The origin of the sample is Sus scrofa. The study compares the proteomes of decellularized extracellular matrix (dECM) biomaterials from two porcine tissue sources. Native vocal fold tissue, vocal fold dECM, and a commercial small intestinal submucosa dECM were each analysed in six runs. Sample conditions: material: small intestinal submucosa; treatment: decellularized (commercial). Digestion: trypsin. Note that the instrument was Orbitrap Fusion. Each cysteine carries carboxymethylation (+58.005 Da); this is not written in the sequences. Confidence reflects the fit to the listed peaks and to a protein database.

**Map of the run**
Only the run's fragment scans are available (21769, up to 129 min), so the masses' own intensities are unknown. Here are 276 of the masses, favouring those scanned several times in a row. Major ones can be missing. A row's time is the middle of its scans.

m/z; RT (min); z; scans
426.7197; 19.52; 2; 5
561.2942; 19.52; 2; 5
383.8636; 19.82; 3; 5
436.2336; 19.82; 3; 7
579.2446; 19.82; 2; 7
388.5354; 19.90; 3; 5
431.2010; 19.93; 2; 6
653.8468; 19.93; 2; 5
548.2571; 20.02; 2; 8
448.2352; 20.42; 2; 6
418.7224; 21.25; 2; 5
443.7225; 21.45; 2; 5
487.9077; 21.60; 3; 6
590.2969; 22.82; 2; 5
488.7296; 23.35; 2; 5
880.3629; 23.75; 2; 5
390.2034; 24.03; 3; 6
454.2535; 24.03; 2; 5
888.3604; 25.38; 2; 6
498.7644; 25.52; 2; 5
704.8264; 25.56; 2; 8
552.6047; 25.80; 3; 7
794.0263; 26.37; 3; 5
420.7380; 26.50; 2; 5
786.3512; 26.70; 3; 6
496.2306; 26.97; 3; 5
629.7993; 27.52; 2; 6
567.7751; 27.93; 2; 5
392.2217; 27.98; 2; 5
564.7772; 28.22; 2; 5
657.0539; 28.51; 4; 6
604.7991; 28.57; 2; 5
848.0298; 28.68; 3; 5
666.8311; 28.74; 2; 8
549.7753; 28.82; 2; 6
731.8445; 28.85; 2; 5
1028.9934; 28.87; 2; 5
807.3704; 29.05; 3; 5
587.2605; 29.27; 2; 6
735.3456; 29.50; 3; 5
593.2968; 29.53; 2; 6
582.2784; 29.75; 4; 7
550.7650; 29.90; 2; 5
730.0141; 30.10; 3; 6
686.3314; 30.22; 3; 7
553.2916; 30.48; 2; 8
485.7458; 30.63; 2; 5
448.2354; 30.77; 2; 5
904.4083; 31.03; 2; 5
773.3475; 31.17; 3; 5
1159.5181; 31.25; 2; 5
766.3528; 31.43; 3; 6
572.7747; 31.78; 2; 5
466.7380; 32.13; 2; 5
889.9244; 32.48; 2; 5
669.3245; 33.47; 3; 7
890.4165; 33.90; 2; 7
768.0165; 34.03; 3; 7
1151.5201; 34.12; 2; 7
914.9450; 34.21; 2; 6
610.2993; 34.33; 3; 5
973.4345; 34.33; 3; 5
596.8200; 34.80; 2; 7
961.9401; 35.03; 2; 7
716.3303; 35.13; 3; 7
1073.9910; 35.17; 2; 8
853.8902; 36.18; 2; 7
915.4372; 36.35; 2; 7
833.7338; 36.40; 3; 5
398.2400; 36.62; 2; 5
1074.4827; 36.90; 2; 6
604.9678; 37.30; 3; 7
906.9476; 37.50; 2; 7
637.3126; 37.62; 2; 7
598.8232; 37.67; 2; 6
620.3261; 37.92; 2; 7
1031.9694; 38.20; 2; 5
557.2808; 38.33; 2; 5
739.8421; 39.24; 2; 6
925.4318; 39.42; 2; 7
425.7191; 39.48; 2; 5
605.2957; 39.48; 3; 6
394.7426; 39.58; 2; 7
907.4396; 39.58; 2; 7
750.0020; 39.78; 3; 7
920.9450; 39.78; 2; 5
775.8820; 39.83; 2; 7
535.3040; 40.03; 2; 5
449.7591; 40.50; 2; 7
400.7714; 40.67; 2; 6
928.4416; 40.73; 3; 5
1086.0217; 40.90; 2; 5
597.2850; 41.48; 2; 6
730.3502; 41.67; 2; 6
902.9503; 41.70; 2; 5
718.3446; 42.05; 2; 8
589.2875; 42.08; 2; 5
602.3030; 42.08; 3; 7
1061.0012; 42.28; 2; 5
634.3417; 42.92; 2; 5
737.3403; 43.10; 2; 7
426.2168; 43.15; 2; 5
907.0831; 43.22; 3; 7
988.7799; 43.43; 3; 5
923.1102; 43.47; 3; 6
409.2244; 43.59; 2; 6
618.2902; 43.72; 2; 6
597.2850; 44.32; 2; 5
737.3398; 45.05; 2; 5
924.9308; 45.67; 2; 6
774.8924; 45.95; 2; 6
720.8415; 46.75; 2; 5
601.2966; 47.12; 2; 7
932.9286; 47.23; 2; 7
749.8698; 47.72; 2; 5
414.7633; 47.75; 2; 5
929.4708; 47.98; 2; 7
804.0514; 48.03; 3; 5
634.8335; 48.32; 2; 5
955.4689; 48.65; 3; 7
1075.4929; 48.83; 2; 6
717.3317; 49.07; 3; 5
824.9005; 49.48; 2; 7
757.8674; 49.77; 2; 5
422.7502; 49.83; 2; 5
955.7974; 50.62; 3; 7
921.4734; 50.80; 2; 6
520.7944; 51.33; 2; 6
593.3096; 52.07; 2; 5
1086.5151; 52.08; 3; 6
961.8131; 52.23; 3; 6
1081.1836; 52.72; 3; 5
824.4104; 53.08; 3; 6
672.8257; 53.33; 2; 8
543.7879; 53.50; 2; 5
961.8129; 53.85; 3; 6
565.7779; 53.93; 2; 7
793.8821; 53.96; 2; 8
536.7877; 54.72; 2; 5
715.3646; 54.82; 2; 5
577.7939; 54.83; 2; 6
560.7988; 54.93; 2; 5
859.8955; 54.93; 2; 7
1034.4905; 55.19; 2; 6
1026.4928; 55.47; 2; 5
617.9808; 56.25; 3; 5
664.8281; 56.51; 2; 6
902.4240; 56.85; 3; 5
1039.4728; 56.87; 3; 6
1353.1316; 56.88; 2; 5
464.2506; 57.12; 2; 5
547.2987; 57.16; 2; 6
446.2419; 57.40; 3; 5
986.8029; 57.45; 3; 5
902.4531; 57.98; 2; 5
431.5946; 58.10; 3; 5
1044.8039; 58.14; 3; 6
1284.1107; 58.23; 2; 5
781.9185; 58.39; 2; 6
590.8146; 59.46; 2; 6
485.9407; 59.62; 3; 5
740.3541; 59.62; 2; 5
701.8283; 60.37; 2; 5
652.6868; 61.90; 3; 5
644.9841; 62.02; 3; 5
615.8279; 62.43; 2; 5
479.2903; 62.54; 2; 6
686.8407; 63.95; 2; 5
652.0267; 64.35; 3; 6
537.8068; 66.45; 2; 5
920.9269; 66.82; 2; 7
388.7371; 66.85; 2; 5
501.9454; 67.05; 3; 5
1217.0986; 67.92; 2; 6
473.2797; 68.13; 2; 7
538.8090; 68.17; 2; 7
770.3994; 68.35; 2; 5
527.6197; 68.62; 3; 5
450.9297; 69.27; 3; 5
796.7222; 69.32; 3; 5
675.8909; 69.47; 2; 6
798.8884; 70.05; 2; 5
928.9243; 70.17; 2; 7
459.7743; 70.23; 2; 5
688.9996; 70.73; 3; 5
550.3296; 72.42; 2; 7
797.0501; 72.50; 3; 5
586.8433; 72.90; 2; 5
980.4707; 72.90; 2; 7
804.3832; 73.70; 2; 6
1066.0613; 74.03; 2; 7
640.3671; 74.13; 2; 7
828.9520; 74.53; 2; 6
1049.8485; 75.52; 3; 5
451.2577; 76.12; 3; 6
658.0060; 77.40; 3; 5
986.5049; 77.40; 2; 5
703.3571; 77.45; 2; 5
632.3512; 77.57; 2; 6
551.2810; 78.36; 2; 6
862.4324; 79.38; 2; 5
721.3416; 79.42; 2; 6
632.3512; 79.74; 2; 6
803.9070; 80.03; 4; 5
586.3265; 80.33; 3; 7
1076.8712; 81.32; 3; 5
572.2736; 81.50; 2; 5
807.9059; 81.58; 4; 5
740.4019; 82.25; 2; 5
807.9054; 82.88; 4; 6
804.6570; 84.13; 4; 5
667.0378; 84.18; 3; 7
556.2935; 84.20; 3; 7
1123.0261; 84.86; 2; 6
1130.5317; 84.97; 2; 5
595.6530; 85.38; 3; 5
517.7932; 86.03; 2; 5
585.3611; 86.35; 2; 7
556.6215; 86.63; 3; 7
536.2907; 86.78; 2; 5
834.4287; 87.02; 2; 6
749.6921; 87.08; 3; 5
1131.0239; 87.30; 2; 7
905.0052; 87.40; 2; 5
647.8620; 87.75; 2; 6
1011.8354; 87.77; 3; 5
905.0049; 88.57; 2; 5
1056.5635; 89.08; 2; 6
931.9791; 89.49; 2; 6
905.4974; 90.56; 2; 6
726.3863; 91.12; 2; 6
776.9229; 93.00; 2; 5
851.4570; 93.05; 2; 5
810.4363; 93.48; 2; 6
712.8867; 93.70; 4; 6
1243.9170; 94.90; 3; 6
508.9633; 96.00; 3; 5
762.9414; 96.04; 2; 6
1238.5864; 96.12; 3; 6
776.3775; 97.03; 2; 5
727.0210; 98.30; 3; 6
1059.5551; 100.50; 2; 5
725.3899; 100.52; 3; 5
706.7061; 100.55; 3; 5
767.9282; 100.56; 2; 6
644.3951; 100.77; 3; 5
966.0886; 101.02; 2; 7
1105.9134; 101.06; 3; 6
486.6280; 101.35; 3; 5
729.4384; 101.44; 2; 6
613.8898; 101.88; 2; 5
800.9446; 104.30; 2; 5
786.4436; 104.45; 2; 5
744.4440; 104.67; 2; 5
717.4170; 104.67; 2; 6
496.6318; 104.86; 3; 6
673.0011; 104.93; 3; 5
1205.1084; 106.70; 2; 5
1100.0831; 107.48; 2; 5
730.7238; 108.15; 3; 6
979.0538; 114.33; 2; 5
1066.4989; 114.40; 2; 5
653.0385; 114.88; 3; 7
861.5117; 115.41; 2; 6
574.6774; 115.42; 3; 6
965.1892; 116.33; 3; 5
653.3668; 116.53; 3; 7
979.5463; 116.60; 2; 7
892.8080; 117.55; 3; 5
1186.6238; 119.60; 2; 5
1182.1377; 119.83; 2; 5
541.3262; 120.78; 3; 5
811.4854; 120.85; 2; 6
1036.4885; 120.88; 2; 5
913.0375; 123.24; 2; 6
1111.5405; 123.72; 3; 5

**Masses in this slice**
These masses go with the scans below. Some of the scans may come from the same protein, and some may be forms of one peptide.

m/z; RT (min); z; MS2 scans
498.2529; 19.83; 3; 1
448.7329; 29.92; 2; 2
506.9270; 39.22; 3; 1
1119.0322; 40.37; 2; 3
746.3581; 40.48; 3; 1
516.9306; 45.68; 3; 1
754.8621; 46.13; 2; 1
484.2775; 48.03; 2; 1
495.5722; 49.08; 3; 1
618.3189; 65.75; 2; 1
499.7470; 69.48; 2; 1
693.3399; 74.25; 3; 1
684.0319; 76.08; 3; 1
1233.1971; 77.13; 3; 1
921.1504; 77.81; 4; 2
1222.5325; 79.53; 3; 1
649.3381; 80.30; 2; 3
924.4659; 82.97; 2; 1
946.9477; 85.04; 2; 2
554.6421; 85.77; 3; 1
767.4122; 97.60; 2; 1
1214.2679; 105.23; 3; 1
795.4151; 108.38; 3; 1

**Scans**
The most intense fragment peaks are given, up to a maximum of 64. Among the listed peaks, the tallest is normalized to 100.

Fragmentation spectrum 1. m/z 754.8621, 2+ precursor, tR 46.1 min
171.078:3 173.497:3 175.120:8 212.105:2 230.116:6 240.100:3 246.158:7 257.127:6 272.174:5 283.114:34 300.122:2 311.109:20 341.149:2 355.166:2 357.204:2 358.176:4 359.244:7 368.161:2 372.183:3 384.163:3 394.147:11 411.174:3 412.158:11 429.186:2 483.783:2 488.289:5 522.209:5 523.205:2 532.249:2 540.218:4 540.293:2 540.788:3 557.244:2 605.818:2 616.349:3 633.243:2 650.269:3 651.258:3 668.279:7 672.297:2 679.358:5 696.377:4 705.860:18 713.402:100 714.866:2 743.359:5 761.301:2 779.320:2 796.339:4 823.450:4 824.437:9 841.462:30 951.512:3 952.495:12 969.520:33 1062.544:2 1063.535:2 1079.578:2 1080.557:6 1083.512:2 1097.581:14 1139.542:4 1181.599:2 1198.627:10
Assigned peaks:
mz,ion
175.120,y1
212.105,internal TQ-H2O
230.116,internal TQ
246.158,y2
257.127,internal QQ
283.114,a2
311.109,b2
355.166,internal PQE
357.204,y6^2
358.176,internal TQQ
359.244,y3
384.163,a3
394.147,b3-H2O
412.158,b3
488.289,y4
522.209,b4-H2O
540.218,b4
540.293,y9-H2O^2
616.349,y5
650.269,b5-H2O
651.258,b5-NH3
668.279,b5
696.377,y6-NH3
713.402,y6
796.339,b6
823.450,y7-H2O
824.437,y7-NH3
841.462,y7
951.512,y8-H2O
952.495,y8-NH3
969.520,y8
1079.578,y9-H2O
1080.557,y9-NH3
1097.581,y9
1181.599,y10-NH3
1198.627,y10
Peptide call: M[Dioxidation]FTQQQPQELAR
Confidence: favoured
Protein: Potassium channel tetramerization domain containing 12 (KCTD12, A0A8W4FMQ4), if the peptide is right

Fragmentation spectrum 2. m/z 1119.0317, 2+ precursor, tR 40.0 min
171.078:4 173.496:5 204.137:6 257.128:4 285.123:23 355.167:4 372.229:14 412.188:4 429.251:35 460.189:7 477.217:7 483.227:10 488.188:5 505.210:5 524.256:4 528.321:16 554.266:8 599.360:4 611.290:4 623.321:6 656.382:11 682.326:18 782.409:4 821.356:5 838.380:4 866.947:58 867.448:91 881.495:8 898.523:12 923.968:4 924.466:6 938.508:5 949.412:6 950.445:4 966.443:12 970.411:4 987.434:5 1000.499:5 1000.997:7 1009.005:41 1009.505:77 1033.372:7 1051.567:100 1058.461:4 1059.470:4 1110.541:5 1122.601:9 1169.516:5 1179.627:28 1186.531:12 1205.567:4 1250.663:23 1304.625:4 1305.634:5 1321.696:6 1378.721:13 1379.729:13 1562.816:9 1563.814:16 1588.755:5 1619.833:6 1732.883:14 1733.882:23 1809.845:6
Assigned peaks:
mz,ion
171.078,internal P[Oxidation]G
204.137,y2
257.128,internal QGA
285.123,internal P[Oxidation]GN
355.167,internal P[Oxidation]GP[Oxidation]A
372.229,y4
412.188,internal P[Oxidation]GP[Oxidation]AG
429.251,y5
477.217,a5
483.227,internal P[Oxidation]GP[Oxidation]AGA
488.188,b5-NH3
505.210,b5
524.256,internal P[Oxidation]GPQGA
528.321,y6
599.360,y7
656.382,y8
866.947,y21^2
867.448,y21^2+i
881.495,y10
923.968,y22^2
924.466,y22^2+i
970.411,b11-NH3
987.434,b11
1000.499,y24-NH3^2
1000.997,y24-NH3^2+i
1009.005,y24^2
1009.505,y24^2+i
1051.567,y12
1058.461,b12
1059.470,b12+i
1110.541,precursor-NH3^2
1122.601,y13
1179.627,y14
1186.531,b14
1250.663,y15
1321.696,y16
1378.721,y17
1379.729,y17+i
1562.816,y19
1619.833,y20
1732.883,y21
1733.882,y21+i
Peptide call: GYP[Oxidation]GNP[Oxidation]GP[Oxidation]AGAAGAP[Oxidation]GPQGAVGPAGK
Confidence: favoured
Protein: Collagen type I alpha 2 chain (COL1A2, A0A8W4FM91), if the peptide is right

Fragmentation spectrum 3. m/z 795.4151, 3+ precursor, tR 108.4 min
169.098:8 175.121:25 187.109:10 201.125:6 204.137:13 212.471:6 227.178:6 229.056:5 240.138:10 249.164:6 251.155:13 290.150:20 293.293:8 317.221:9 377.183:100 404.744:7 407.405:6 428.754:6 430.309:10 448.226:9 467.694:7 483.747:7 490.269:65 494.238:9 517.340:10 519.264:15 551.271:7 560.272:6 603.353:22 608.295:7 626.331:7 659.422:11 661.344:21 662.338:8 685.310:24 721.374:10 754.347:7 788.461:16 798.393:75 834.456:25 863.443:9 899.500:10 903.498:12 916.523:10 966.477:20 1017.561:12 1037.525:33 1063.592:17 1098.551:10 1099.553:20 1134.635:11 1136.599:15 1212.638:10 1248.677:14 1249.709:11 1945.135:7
Assigned peaks:
mz,ion
169.098,internal PA
187.109,y2-NH3
201.125,internal SL
204.137,y2
227.178,internal LL
240.138,internal PAA
251.155,b2
317.221,y3
430.309,y4
448.226,b8^2
483.747,b9^2
517.340,y5
519.264,b10^2
659.422,y7
661.344,b13^2
685.310,b6
788.461,y8
798.393,b7
899.500,y9-NH3
916.523,y9
966.477,b9
1037.525,b10
1063.592,y10
1134.635,y11
1136.599,b11
1248.677,y12
Peptide call: HLVM[Dioxidation]GDIPAAVNAFQEAASLLGK
Confidence: probable
Protein: Nuclear autoantigenic sperm protein (NASP, A0A5G2QJ28)

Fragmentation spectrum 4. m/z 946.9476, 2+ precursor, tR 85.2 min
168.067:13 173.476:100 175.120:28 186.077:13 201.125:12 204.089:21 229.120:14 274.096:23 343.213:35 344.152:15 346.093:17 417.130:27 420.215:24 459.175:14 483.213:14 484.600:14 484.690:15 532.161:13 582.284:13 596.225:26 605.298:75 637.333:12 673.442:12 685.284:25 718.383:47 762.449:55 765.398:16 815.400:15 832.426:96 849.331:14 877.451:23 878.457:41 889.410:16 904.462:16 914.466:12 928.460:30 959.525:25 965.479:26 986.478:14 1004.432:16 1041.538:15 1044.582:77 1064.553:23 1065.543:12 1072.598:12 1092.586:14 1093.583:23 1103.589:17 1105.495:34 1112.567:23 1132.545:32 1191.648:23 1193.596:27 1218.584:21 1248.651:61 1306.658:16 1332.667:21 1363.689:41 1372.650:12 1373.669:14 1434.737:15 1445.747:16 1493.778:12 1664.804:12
Assigned peaks:
mz,ion
201.125,a2
229.120,b2
344.152,b3
346.093,internal DDD
417.130,internal DDDA
420.215,y4
459.175,b4
605.298,y6
718.383,y7
815.400,y8-NH3
832.426,y8
849.331,b8
1044.582,y10
1191.648,y11
1248.651,y12
1363.689,y13
1434.737,y14
1664.804,y16
Peptide call: IDDDADGFVINLGQGTDK
Confidence: secure
Protein: Galectin (A0A8D0V5S6)

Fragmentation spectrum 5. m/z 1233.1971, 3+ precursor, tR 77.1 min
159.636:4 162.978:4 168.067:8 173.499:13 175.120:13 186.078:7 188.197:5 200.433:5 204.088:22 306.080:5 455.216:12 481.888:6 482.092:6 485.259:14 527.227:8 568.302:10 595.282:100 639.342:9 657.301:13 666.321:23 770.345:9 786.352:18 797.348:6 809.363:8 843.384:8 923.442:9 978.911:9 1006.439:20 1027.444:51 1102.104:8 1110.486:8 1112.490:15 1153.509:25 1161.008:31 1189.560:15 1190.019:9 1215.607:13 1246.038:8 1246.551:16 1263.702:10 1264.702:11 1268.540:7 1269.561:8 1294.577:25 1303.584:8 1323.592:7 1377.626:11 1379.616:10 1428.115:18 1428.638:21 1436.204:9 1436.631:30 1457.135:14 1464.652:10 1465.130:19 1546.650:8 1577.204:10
Assigned peaks:
mz,ion
175.120,y1
485.259,y3
527.227,b6-H2O
657.301,y5
770.345,b9
786.352,y6
809.363,b10-H2O
978.911,y18^2
1006.439,y8
1027.444,y19^2
1110.486,b13
1153.509,y9
1161.008,y22^2
1189.560,b14-H2O
1246.038,y24^2
1246.551,y24^2+i
1268.540,y10
1294.577,y25^2
1303.584,b15-NH3
1377.626,b16
1379.616,y27^2
1464.652,y29^2
1577.204,y32^2
Peptide call: GSQGSQGPAGP[Oxidation]P[Oxidation]GPP[Oxidation]GP[Oxidation]PGPP[Oxidation]GPSGGGYDFGYEGDFYR
Confidence: outside chance
Protein: Collagen type I alpha 2 chain (COL1A2, A0A8W4FM91), if the peptide is right

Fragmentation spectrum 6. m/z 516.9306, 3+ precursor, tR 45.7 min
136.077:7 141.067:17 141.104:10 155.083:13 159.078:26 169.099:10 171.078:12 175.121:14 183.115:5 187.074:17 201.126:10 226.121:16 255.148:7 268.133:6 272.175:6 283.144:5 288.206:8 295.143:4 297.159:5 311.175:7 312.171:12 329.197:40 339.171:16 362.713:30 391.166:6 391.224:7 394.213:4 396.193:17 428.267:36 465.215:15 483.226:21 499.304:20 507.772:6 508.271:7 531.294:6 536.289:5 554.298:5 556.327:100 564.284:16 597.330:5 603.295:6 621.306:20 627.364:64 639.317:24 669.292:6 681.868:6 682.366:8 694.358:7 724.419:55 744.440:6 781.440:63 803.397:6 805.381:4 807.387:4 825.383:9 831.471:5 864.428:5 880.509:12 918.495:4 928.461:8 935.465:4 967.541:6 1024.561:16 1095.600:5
Assigned peaks:
mz,ion
141.104,internal PA-CO
155.083,internal GP
159.078,a2
169.099,internal PA
171.078,internal P[Oxidation]G
175.121,y1
187.074,b2
226.121,internal GPA
255.148,y2-NH3
268.133,internal P[Oxidation]GP
272.175,y2
283.144,internal GPAG
297.159,internal PAGA
312.171,y3-NH3
329.197,y3
339.171,internal P[Oxidation]GPA
362.713,y8^2
391.224,y9^2
396.193,internal P[Oxidation]GPAG
428.267,y4
483.226,internal P[Oxidation]GPAGS
499.304,y5
556.327,y6
627.364,y7
669.292,b8
681.868,y16^2
682.366,y16^2+i
724.419,y8
781.440,y9
825.383,b10
880.509,y10
967.541,y11
1024.561,y12
1095.600,y13
Peptide call: GEP[Oxidation]GPAGSVGPAGAVGPR
Confidence: favoured
Close rivals: GEPGP[Oxidation]AGSVGPAGAVGPR (outside chance)
The site of the modification is ambiguous.
Protein: Collagen type I alpha 2 chain (COL1A2, A0A8W4FM91), if the peptide is right

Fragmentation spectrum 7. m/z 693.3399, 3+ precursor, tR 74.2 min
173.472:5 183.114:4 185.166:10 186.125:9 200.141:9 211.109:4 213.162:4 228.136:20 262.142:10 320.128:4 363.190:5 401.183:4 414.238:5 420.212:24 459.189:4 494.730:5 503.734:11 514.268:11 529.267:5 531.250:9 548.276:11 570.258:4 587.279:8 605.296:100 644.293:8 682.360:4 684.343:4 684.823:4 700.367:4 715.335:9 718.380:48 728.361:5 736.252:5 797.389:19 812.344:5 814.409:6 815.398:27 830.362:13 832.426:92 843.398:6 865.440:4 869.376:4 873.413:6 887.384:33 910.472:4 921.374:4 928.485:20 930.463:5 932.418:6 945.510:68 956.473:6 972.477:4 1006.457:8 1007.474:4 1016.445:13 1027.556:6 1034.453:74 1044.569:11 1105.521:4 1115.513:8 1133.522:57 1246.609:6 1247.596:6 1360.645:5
Compared with scan 4, the neutral mass is about 185.12 Da heavier. Shared peaks include that scan's y4, y6, y7, y8 and y10. Moved by the same mass: that scan's b2 to 414.238 (b4 here), b3 to 529.267 (b5 here), b4 to 644.293 (b6 here), b8 to 1034.453 (b10 here).
Assigned peaks:
mz,ion
185.166,internal VI-CO
186.125,b2
200.141,internal IN-CO
213.162,internal VI
228.136,internal IN
262.142,y2
320.128,internal DGF
363.190,y3
414.238,b4
420.212,y4
529.267,b5
531.250,y5-NH3
548.276,y5
587.279,y6-H2O
605.296,y6
644.293,b6
682.360,y13^2
700.367,y7-H2O
715.335,b7
718.380,y7
728.361,b14-H2O^2
812.344,b8-H2O
814.409,y8-H2O
815.398,y8-NH3
830.362,b8
832.426,y8
869.376,b9-H2O
887.384,b9
928.485,y9-NH3
945.510,y9
1006.457,a10
1016.445,b10-H2O
1027.556,y10-NH3
1034.453,b10
1044.569,y10
1105.521,a11
1115.513,b11-H2O
1133.522,b11
1246.609,b12
1360.645,b13
Peptide call: GKIDDDADGFVINLGQGTDK
Confidence: secure
Protein: Galectin (A0A8D0V5S6)

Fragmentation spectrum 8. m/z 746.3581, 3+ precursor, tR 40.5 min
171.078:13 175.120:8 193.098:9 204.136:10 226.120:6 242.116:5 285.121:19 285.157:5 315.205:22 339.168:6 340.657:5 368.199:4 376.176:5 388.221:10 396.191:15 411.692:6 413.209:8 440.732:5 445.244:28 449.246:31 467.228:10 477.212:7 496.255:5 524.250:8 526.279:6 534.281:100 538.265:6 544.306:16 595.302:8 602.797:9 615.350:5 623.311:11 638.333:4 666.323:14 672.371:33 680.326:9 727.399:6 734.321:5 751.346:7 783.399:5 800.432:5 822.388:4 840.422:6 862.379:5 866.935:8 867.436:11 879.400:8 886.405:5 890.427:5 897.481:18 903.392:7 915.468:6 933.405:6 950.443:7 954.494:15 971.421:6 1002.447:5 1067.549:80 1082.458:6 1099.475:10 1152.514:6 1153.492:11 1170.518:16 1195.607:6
Assigned peaks:
mz,ion
171.078,internal P[Oxidation]G
193.098,a2
204.136,y2
226.120,internal PQ
242.116,internal GAP[Oxidation]
285.121,internal P[Oxidation]GN
285.157,internal GAVG
339.168,internal P[Oxidation]GPA
388.221,y4
396.191,internal P[Oxidation]GPQ
440.732,y10-NH3^2
445.244,y5
449.246,y10^2
467.228,internal P[Oxidation]GPAGA
524.250,internal P[Oxidation]GPQGA
534.281,y12^2
544.306,y6
615.350,y7
672.371,y8
783.399,y9-NH3
800.432,y9
866.935,y21^2
867.436,y21^2+i
897.481,y10
954.494,y11
971.421,b11
1067.549,y12
1082.458,b13-NH3
1099.475,b13
1152.514,b14-H2O
1153.492,b14-NH3
1170.518,b14
1195.607,y14
Peptide call: GYP[Oxidation]GNP[Oxidation]GPAGAAGAP[Oxidation]GPQGAVGP[Oxidation]AGK
Confidence: favoured
Protein: Collagen type I alpha 2 chain (COL1A2, A0A8W4FM91), if the peptide is right

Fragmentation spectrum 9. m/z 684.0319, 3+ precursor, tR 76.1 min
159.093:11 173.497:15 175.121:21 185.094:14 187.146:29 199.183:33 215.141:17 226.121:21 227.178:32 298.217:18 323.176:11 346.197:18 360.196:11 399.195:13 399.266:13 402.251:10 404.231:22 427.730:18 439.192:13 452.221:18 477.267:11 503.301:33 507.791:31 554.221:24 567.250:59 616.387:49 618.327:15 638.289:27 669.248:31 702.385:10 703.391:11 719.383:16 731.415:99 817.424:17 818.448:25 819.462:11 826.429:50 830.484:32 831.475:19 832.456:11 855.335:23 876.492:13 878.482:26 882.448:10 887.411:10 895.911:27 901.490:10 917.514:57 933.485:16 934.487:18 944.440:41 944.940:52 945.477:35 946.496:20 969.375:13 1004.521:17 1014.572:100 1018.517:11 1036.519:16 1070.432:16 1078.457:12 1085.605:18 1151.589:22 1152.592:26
Assigned peaks:
mz,ion
175.121,y1
185.094,internal PS
187.146,internal IT-CO
199.183,a2
215.141,internal IT
226.121,internal PQ
227.178,b2
298.217,b3
323.176,internal PPQ
399.195,internal PSVD
399.266,b4
402.251,y3
452.221,internal PPQE
503.301,y4
507.791,y9^2
567.250,internal PPQED
616.387,y5
638.289,internal PPQEDA
731.415,y6
817.424,y15-H2O^2
826.429,y15^2
830.484,y7
917.514,y8
1014.572,y9
1085.605,y10
Peptide call: ILATPPQEDAPSVDITNIR
Confidence: secure
Protein: Transketolase (TKT, A0A8D2BKD7)

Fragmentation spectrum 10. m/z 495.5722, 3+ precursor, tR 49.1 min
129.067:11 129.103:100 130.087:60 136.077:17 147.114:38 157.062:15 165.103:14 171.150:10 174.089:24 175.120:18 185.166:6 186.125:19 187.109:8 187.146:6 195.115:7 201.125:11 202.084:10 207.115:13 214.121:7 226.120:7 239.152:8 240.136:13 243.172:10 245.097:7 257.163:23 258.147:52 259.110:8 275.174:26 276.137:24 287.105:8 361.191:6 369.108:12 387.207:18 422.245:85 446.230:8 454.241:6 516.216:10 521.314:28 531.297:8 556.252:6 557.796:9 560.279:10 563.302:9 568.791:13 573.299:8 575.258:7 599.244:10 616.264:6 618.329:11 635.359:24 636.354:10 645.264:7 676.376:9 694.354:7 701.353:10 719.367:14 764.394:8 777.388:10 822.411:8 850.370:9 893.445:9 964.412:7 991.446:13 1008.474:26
Assigned peaks:
mz,ion
129.103,y1-H2O
130.087,y1-NH3
147.114,y1
174.089,a2
186.125,internal NV-CO
202.084,b2
214.121,internal NV
257.163,y2-H2O
258.147,y2-NH3
275.174,y2
276.137,internal FQ
361.191,internal NVF
422.245,y3
521.314,y4
560.279,y9-NH3^2
568.791,y9^2
575.258,b5-NH3
618.329,y5-NH3
635.359,y5
764.394,y6
850.370,b7
893.445,y7
964.412,b8
991.446,y8-NH3
1008.474,y8
Peptide call: NSFKDEENVFQK
Confidence: secure
Protein: Guanylate binding protein 1, interferon-inducible (LOC100523492, A0A8D0VVA6)

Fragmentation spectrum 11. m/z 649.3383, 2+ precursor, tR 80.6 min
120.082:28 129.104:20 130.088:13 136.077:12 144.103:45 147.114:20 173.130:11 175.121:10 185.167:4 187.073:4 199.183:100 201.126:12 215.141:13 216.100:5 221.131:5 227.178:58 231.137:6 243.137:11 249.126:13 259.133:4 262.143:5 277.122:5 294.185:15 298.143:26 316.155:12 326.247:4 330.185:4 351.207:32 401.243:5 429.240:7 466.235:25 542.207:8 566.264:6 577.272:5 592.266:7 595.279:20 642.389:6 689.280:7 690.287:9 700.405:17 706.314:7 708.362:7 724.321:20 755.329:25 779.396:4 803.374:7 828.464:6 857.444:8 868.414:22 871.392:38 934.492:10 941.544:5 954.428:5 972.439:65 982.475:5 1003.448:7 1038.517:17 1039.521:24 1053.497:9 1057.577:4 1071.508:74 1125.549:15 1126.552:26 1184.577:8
Assigned peaks:
mz,ion
120.082,imm. F
129.104,y1-H2O
130.088,y1-NH3
147.114,y1
173.130,internal VT-CO
199.183,a2
201.126,internal VT
221.131,internal TF-CO
227.178,b2
249.126,internal TF
277.122,internal FE
294.185,y2
298.143,y5^2
326.247,b3
351.207,y3
466.235,y4
577.272,y5-H2O
595.279,y5
706.314,y6-H2O
724.321,y6
871.392,y7
954.428,y8-H2O
972.439,y8
1053.497,y9-H2O
1071.508,y9
Peptide call: LIVTFEEDGFK
Confidence: secure
Protein: Galectin (A0A8D0V5S6)

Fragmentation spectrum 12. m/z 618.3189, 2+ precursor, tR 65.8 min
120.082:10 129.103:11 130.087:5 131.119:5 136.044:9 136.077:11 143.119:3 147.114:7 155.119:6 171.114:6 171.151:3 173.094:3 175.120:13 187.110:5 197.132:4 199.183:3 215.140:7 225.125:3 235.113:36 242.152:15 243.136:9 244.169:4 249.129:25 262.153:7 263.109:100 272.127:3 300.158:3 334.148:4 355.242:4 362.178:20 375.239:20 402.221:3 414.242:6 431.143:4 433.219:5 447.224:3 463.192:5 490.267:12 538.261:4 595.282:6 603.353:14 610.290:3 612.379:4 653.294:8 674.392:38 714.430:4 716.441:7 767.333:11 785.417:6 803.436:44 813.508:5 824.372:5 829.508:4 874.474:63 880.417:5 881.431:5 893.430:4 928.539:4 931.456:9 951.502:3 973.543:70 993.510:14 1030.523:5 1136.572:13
Assigned peaks:
mz,ion
143.119,internal VA-CO
171.114,internal VA
175.120,y1
235.113,a2
262.153,y2
263.109,b2
272.127,internal AEA
300.158,internal VAE
334.148,internal M[Dioxidation]VA
362.178,b3
375.239,y3
402.221,y7^2
433.219,b4
463.192,internal M[Dioxidation]VAE
490.267,y4
603.353,y5
674.392,y6
785.417,y7-H2O
803.436,y7
874.474,y8
973.543,y9
1136.572,y10
Peptide call: VM[Dioxidation]VAEALDISR
Confidence: probable
Protein: Succinate--CoA ligase [GDP-forming] subunit beta, mitochondrial (SUCLG2, P53590)

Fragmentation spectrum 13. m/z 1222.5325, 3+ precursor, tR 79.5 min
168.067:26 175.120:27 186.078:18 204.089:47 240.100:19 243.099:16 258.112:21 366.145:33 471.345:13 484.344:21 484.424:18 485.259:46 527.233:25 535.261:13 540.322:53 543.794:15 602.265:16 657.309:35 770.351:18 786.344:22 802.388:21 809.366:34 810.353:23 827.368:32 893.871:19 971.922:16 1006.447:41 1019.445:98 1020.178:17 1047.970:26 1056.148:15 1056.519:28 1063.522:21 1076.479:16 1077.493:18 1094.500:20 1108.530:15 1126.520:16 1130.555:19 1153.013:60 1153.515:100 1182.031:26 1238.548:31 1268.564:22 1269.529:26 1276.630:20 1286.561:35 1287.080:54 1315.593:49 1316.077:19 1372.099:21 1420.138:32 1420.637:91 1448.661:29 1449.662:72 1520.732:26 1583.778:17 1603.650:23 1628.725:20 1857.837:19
Assigned peaks:
mz,ion
175.120,y1
485.259,y3
527.233,b6-H2O
602.265,b7
657.309,y5
770.351,b9
786.344,y6
809.366,b10-H2O
810.353,b10-NH3
827.368,b10
893.871,y16^2
1006.447,y8
1019.445,y19^2
1047.970,y20^2
1076.479,b13-H2O
1094.500,b13
1153.013,y22^2
1153.515,y9
1286.561,y25^2
1420.138,y28^2
1420.637,y28^2+i
1448.661,y29^2
1628.725,b19
Peptide call: GSQGSQGPAGPP[Oxidation]GPP[Oxidation]GPP[Oxidation]GPPGPSGGGYDFGYEGDFYR
Confidence: outside chance
Protein: Collagen type I alpha 2 chain (COL1A2, A0A8W4FM91), if the peptide is right

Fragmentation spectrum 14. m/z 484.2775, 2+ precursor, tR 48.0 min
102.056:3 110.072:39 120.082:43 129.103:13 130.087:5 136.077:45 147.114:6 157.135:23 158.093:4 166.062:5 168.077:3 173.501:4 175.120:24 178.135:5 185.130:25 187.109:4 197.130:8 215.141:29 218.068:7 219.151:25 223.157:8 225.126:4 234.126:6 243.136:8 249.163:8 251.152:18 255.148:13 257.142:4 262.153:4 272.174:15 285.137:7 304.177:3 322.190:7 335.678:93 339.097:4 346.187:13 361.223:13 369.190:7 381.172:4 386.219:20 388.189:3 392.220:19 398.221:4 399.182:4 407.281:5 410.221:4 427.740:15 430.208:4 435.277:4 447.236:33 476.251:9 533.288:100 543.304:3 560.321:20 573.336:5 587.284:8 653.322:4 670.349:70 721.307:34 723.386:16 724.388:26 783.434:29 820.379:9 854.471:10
Assigned peaks:
mz,ion
110.072,imm. H
120.082,imm. F
157.135,a2
158.093,y1-NH3
175.120,y1
185.130,b2
223.157,internal LH-CO
251.152,internal LH
255.148,y2-NH3
257.142,internal HF-CO
272.174,y2
285.137,internal HF
322.190,internal ALH
335.678,y5^2
369.190,y3-NH3
386.219,y3
392.220,y6^2
398.221,internal LHF
399.182,internal HFN
407.281,a4
427.740,y7^2
435.277,b4
533.288,y4
653.322,y5-NH3
670.349,y5
783.434,y6
854.471,y7
Peptide call: LALHFNPR
Confidence: secure
Protein: Galectin (A0A8D0V5S6)

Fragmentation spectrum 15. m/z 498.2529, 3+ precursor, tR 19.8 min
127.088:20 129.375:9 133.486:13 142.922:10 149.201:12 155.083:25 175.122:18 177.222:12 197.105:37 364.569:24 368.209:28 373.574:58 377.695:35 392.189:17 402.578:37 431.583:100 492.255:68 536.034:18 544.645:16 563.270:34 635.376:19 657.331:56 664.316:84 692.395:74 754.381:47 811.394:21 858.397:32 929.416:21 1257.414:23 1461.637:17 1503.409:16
Assigned peaks:
mz,ion
127.088,internal PG-CO
155.083,internal PG
175.122,y1
197.105,b2-NH3
368.209,b4
392.189,y6-H2O^2
492.255,precursor-H2O^3
563.270,y4
635.376,b7
664.316,y5
692.395,b8
858.397,y7
Peptide call: GRPGPVAGHTQM[Dioxidation]PR
Confidence: probable
Protein: Protein transport protein Sec31A (SEC31A, A0A4X1TIM3)

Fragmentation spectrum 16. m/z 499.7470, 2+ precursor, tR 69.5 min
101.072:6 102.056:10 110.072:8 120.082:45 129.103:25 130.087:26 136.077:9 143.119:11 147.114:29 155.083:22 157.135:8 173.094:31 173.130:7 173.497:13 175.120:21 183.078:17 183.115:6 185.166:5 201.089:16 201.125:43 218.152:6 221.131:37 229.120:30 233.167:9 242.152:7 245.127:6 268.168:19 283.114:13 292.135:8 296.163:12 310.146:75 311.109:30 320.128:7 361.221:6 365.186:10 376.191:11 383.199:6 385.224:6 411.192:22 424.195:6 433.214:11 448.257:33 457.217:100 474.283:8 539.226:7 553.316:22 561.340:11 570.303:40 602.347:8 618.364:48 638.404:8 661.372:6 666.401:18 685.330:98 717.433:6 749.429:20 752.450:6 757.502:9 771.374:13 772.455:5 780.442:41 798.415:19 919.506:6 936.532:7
Assigned peaks:
mz,ion
102.056,a1
120.082,imm. F
129.103,y1-H2O
130.087,y1-NH3
147.114,y1
173.094,a2
183.078,b2-H2O
201.089,b2
201.125,internal ID-CO
229.120,internal ID
283.114,internal FM[Dioxidation]-CO
292.135,y2-H2O
296.163,b3-H2O
310.146,y2
311.109,internal FM[Dioxidation]
376.191,internal DIF
411.192,b4-H2O
424.195,internal IFM[Dioxidation]
457.217,y3
539.226,internal DIFM[Dioxidation]
570.303,y4
685.330,y5
798.415,y6
Peptide call: EAIDIFM[Dioxidation]K
Confidence: probable
Protein: Guanylate binding protein 1, interferon-inducible (LOC100523492, A0A8D0VVA6)

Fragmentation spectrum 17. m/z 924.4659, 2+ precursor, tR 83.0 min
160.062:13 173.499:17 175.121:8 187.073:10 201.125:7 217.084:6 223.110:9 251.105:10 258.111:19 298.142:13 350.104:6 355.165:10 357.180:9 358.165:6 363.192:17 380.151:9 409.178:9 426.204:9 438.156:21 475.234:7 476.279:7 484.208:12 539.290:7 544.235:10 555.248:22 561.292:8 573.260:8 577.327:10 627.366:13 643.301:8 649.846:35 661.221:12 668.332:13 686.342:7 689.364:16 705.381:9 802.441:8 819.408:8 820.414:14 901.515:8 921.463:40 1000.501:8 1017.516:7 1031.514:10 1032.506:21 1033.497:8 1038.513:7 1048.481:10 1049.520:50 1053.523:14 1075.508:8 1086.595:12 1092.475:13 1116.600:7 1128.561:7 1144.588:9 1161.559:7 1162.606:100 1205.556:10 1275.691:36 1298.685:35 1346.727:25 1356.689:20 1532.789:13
Assigned peaks:
mz,ion
187.073,internal GE
201.125,internal LS
217.084,b2
258.111,internal GEA
298.142,b3-H2O
355.165,b4-H2O
357.180,internal VGEA
363.192,y3
476.279,y4
484.208,b5-H2O
555.248,b6-H2O
573.260,b6
577.327,y5
668.332,b7-H2O
686.342,b7
705.381,y6
820.414,y7
921.463,y8
1031.514,y9-H2O
1032.506,y9-NH3
1049.520,y9
1144.588,y10-H2O
1162.606,y10
1275.691,y11
1346.727,y12
1532.789,y14
Peptide call: ESVGEAILQTDQTLSEK
Confidence: secure
Protein: Guanylate binding protein 1, interferon-inducible (LOC100523492, A0A8D0VVA6)

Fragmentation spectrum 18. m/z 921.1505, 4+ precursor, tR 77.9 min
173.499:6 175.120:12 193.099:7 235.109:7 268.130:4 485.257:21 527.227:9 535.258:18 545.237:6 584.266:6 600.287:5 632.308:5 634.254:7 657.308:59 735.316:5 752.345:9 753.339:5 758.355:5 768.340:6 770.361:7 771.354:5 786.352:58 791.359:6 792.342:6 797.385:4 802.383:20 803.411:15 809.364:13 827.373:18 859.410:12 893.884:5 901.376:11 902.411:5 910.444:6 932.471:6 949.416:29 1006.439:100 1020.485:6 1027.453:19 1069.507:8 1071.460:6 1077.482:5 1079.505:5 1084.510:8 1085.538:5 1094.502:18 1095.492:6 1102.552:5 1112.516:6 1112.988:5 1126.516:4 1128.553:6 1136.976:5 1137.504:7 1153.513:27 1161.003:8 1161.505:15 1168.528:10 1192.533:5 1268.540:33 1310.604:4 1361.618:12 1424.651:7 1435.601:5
Assigned peaks:
mz,ion
175.120,y1
268.130,internal GPP[Oxidation]
485.257,y3
527.227,b6-H2O
535.258,internal PP[Oxidation]GP[Oxidation]PG
545.237,b6
600.287,y4
657.308,y5
752.345,b9-H2O
768.340,y6-H2O
770.361,b9
786.352,y6
809.364,b10-H2O
827.373,b10
893.884,y16^2
949.416,y7
1006.439,y8
1027.453,y19^2
1077.482,b13-NH3
1094.502,b13
1153.513,y9
1161.003,y22^2
1161.505,y22^2+i
1268.540,y10
1361.618,b16
Peptide call: GSQGSQGPAGPP[Oxidation]GP[Oxidation]PGP[Oxidation]PGP[Oxidation]PGPSGGGYDFGYEGDFYR
Confidence: outside chance
Protein: Collagen type I alpha 2 chain (COL1A2, A0A8W4FM91), if the peptide is right

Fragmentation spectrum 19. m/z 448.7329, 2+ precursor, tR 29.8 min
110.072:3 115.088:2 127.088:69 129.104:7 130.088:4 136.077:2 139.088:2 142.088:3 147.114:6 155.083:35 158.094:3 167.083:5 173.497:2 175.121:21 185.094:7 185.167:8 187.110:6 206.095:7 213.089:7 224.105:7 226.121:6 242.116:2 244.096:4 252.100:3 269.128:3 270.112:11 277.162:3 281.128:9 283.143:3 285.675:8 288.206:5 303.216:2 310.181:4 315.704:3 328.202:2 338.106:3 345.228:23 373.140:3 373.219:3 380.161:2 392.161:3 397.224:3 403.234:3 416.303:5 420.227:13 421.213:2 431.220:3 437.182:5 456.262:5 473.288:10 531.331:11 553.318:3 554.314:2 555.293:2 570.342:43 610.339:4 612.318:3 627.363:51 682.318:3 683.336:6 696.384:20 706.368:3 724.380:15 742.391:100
Assigned peaks:
mz,ion
127.088,a2
155.083,b2
158.094,y1-NH3
175.121,y1
185.094,internal PS[Formyl]-CO
213.089,internal PS[Formyl]
226.121,internal PQ
242.116,a3
252.100,b3-H2O
270.112,b3
277.162,y5-NH3^2
283.143,internal GPQ
285.675,y5^2
288.206,y2
328.202,y3-NH3
345.228,y3
420.227,y8^2
456.262,y4-NH3
473.288,y4
553.318,y5-NH3
570.342,y5
610.339,y6-NH3
627.363,y6
724.380,y7-H2O
742.391,y7
Peptide call: GPS[Formyl]GPQGIR
Confidence: probable
Protein: Collagen type I alpha 2 chain (COL1A2, A0A8W4FM91)

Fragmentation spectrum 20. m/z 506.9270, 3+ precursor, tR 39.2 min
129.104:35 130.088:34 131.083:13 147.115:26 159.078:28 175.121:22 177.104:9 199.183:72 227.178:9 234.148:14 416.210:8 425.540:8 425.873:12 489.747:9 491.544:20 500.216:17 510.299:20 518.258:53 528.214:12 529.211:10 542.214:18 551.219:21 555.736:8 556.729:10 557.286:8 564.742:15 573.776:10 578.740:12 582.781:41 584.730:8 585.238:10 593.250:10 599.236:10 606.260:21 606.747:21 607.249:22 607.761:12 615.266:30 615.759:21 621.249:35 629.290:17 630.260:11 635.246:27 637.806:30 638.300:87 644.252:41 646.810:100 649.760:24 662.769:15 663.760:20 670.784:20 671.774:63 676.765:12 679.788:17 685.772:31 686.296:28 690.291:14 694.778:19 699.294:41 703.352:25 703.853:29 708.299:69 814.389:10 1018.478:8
Assigned peaks:
mz,ion
175.121,y1
199.183,a2
227.178,b2
416.210,y6^2
489.747,y7^2
518.258,y8^2
557.286,y4-NH3
573.776,y9-H2O^2
582.781,y9^2
637.806,y10-H2O^2
638.300,y10-NH3^2
646.810,y10^2
703.352,y5
814.389,y6-NH3
1018.478,y8-NH3
Peptide call: LIQEGFQEENRR
Confidence: secure
Protein: Guanylate binding protein 1, interferon-inducible (LOC100523492, A0A8D0VVA6)

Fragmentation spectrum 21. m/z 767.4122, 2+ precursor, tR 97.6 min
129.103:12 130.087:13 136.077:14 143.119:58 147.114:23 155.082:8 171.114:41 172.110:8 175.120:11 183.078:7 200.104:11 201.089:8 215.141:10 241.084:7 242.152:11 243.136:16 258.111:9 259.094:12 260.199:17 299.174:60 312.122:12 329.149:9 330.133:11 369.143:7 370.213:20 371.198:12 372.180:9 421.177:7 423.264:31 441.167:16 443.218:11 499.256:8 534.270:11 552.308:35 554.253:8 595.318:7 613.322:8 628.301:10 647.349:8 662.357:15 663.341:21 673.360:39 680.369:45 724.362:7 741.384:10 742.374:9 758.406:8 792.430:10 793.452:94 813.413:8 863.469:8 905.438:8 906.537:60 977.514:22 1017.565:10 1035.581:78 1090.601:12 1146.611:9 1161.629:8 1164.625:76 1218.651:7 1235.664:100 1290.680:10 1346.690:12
Assigned peaks:
mz,ion
129.103,y1-H2O
130.087,y1-NH3
136.077,imm. Y
143.119,a2
147.114,y1
171.114,b2
172.110,internal QA-CO
183.078,internal AE-H2O
200.104,internal QA
201.089,internal AE
215.141,internal EI-CO
241.084,internal EE-H2O
242.152,internal LQ
243.136,internal EI
258.111,internal QE
259.094,internal EE
260.199,y2
299.174,b3
312.122,internal AEE-H2O
329.149,internal QAE
330.133,internal AEE
370.213,b4
371.198,internal LQE
372.180,internal EEI
421.177,internal QEY
423.264,y3
443.218,internal AEEI
499.256,b5
552.308,y4
628.301,b6
662.357,y5-H2O
663.341,y5-NH3
673.360,y11-H2O^2
680.369,y5
724.362,b7-NH3
741.384,b7
758.406,precursor-H2O^2
793.452,y6
906.537,y7
1017.565,y8-H2O
1035.581,y8
1146.611,y9-H2O
1164.625,y9
1235.664,y10
1346.690,y11-NH3
Peptide call: GLQAEEILQEYLK
Confidence: secure
Protein: Guanylate binding protein 1, interferon-inducible (LOC100523492, A0A8D0VVA6)

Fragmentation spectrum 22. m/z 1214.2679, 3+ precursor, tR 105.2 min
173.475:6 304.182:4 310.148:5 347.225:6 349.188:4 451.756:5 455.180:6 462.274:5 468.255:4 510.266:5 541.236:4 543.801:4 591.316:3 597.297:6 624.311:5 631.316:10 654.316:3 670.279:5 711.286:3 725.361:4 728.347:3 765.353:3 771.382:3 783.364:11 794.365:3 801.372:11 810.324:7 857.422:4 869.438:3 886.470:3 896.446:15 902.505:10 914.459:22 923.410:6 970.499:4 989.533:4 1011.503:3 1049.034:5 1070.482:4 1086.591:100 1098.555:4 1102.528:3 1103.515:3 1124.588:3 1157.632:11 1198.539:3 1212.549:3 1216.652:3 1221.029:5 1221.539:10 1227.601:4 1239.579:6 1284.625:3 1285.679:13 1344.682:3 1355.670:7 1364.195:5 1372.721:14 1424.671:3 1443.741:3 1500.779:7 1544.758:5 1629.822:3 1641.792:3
Assigned peaks:
mz,ion
349.188,y3
451.756,y8^2
462.274,y4
541.236,b6-H2O
543.801,y10^2
591.316,y5
597.297,internal PELQE
631.316,internal PLGYAE
654.316,internal PELQEG
670.279,b7-H2O
783.364,b8-H2O
801.372,b8
896.446,b9-H2O
902.505,y8
914.459,b9
989.533,y9
1011.503,b10
1049.034,y21^2
1086.591,y10
1124.588,b11
1157.632,y11
1285.679,y13
1344.682,b13
1355.670,y14-NH3
1364.195,y27^2
1372.721,y14
1443.741,y15
1500.779,y16
1544.758,b15
1629.822,y17
1641.792,b16
Peptide call: EGSLGDELLPLGYAEPELQEGASAGAPSPTLELSSR
Confidence: secure
Protein: Potassium channel tetramerization domain containing 12 (KCTD12, A0A8W4FMQ4)

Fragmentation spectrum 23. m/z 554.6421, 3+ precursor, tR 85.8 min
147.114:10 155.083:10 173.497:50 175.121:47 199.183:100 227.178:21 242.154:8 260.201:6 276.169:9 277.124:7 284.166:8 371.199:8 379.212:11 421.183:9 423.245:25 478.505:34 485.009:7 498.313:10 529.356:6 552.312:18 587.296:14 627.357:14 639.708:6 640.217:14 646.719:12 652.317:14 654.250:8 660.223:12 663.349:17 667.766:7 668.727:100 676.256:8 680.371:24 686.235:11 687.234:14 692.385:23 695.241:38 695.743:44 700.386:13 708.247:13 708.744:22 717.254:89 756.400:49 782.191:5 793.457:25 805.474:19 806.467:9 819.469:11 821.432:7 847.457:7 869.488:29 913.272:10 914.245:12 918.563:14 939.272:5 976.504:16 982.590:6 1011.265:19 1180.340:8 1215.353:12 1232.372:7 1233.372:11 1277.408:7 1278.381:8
Against scan 21, this peptide measures about 128.09 Da heavier. Shared peaks include scan 21's y1, y2, y4, y5 and y6. Shifted by that mass: scan 21's b4 to 498.313 (b5 here), b5 to 627.357 (b6 here), b6 to 756.400 (b7 here), b7 to 869.488 (b8 here).
Assigned peaks:
mz,ion
147.114,y1
260.201,y2
498.313,b5
552.312,y4
627.357,b6
663.349,y5-NH3
680.371,y5
756.400,b7
793.457,y6
869.488,b8
Peptide call: KGLQAEEILQEYLK
Confidence: secure
Protein: Guanylate binding protein 1, interferon-inducible (LOC100523492, A0A8D0VVA6)

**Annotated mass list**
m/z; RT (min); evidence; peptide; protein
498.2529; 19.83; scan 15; GRPGPVAGHTQM[Dioxidation]PR; SEC31A
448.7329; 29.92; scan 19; GPS[Formyl]GPQGIR; COL1A2
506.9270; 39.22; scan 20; LIQEGFQEENRR; Guanylate binding protein 1, interferon-inducible (A0A8D0VVA6)
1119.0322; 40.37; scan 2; GYP[Oxidation]GNP[Oxidation]GP[Oxidation]AGAAGAP[Oxidation]GPQGAVGPAGK (uncertain); COL1A2, if the peptide is right
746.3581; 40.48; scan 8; GYP[Oxidation]GNP[Oxidation]GPAGAAGAP[Oxidation]GPQGAVGP[Oxidation]AGK (uncertain); COL1A2, if the peptide is right
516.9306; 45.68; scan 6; GEP[Oxidation]GPAGSVGPAGAVGPR (uncertain); COL1A2, if the peptide is right
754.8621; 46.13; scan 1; M[Dioxidation]FTQQQPQELAR (uncertain); KCTD12, if the peptide is right
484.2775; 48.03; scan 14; LALHFNPR; Galectin (A0A8D0V5S6)
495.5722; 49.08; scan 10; NSFKDEENVFQK; Guanylate binding protein 1, interferon-inducible (A0A8D0VVA6)
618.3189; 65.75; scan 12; VM[Dioxidation]VAEALDISR; SUCLG2
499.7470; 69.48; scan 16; EAIDIFM[Dioxidation]K; Guanylate binding protein 1, interferon-inducible (A0A8D0VVA6)
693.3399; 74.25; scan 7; GKIDDDADGFVINLGQGTDK; Galectin (A0A8D0V5S6)
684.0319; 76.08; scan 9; ILATPPQEDAPSVDITNIR; TKT
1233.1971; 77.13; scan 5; GSQGSQGPAGP[Oxidation]P[Oxidation]GPP[Oxidation]GP[Oxidation]PGPP[Oxidation]GPSGGGYDFGYEGDFYR (only a guess); COL1A2, if the peptide is right
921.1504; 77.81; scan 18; GSQGSQGPAGPP[Oxidation]GP[Oxidation]PGP[Oxidation]PGP[Oxidation]PGPSGGGYDFGYEGDFYR (only a guess); COL1A2, if the peptide is right
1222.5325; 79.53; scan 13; GSQGSQGPAGPP[Oxidation]GPP[Oxidation]GPP[Oxidation]GPPGPSGGGYDFGYEGDFYR (only a guess); COL1A2, if the peptide is right
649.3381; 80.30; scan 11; LIVTFEEDGFK; Galectin (A0A8D0V5S6)
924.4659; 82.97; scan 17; ESVGEAILQTDQTLSEK; Guanylate binding protein 1, interferon-inducible (A0A8D0VVA6)
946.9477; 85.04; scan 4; IDDDADGFVINLGQGTDK; Galectin (A0A8D0V5S6)
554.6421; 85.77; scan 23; KGLQAEEILQEYLK; Guanylate binding protein 1, interferon-inducible (A0A8D0VVA6)
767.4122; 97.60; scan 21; GLQAEEILQEYLK; Guanylate binding protein 1, interferon-inducible (A0A8D0VVA6)
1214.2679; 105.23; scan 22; EGSLGDELLPLGYAEPELQEGASAGAPSPTLELSSR; KCTD12
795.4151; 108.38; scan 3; HLVM[Dioxidation]GDIPAAVNAFQEAASLLGK; NASP

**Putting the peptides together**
- Scans 4, 7, 11 and 14: 4 peptides of Galectin (A0A8D0V5S6). These scans cover residues 22-49 and 84-94 of its 167 residues.
- Scans 10, 16, 17, 20, 21 and 23: 6 peptides of Guanylate binding protein 1, interferon-inducible (LOC100523492, A0A8D0VVA6). These scans cover residues 365-384, 455-468, 471-487 and 562-573 of its 595 residues.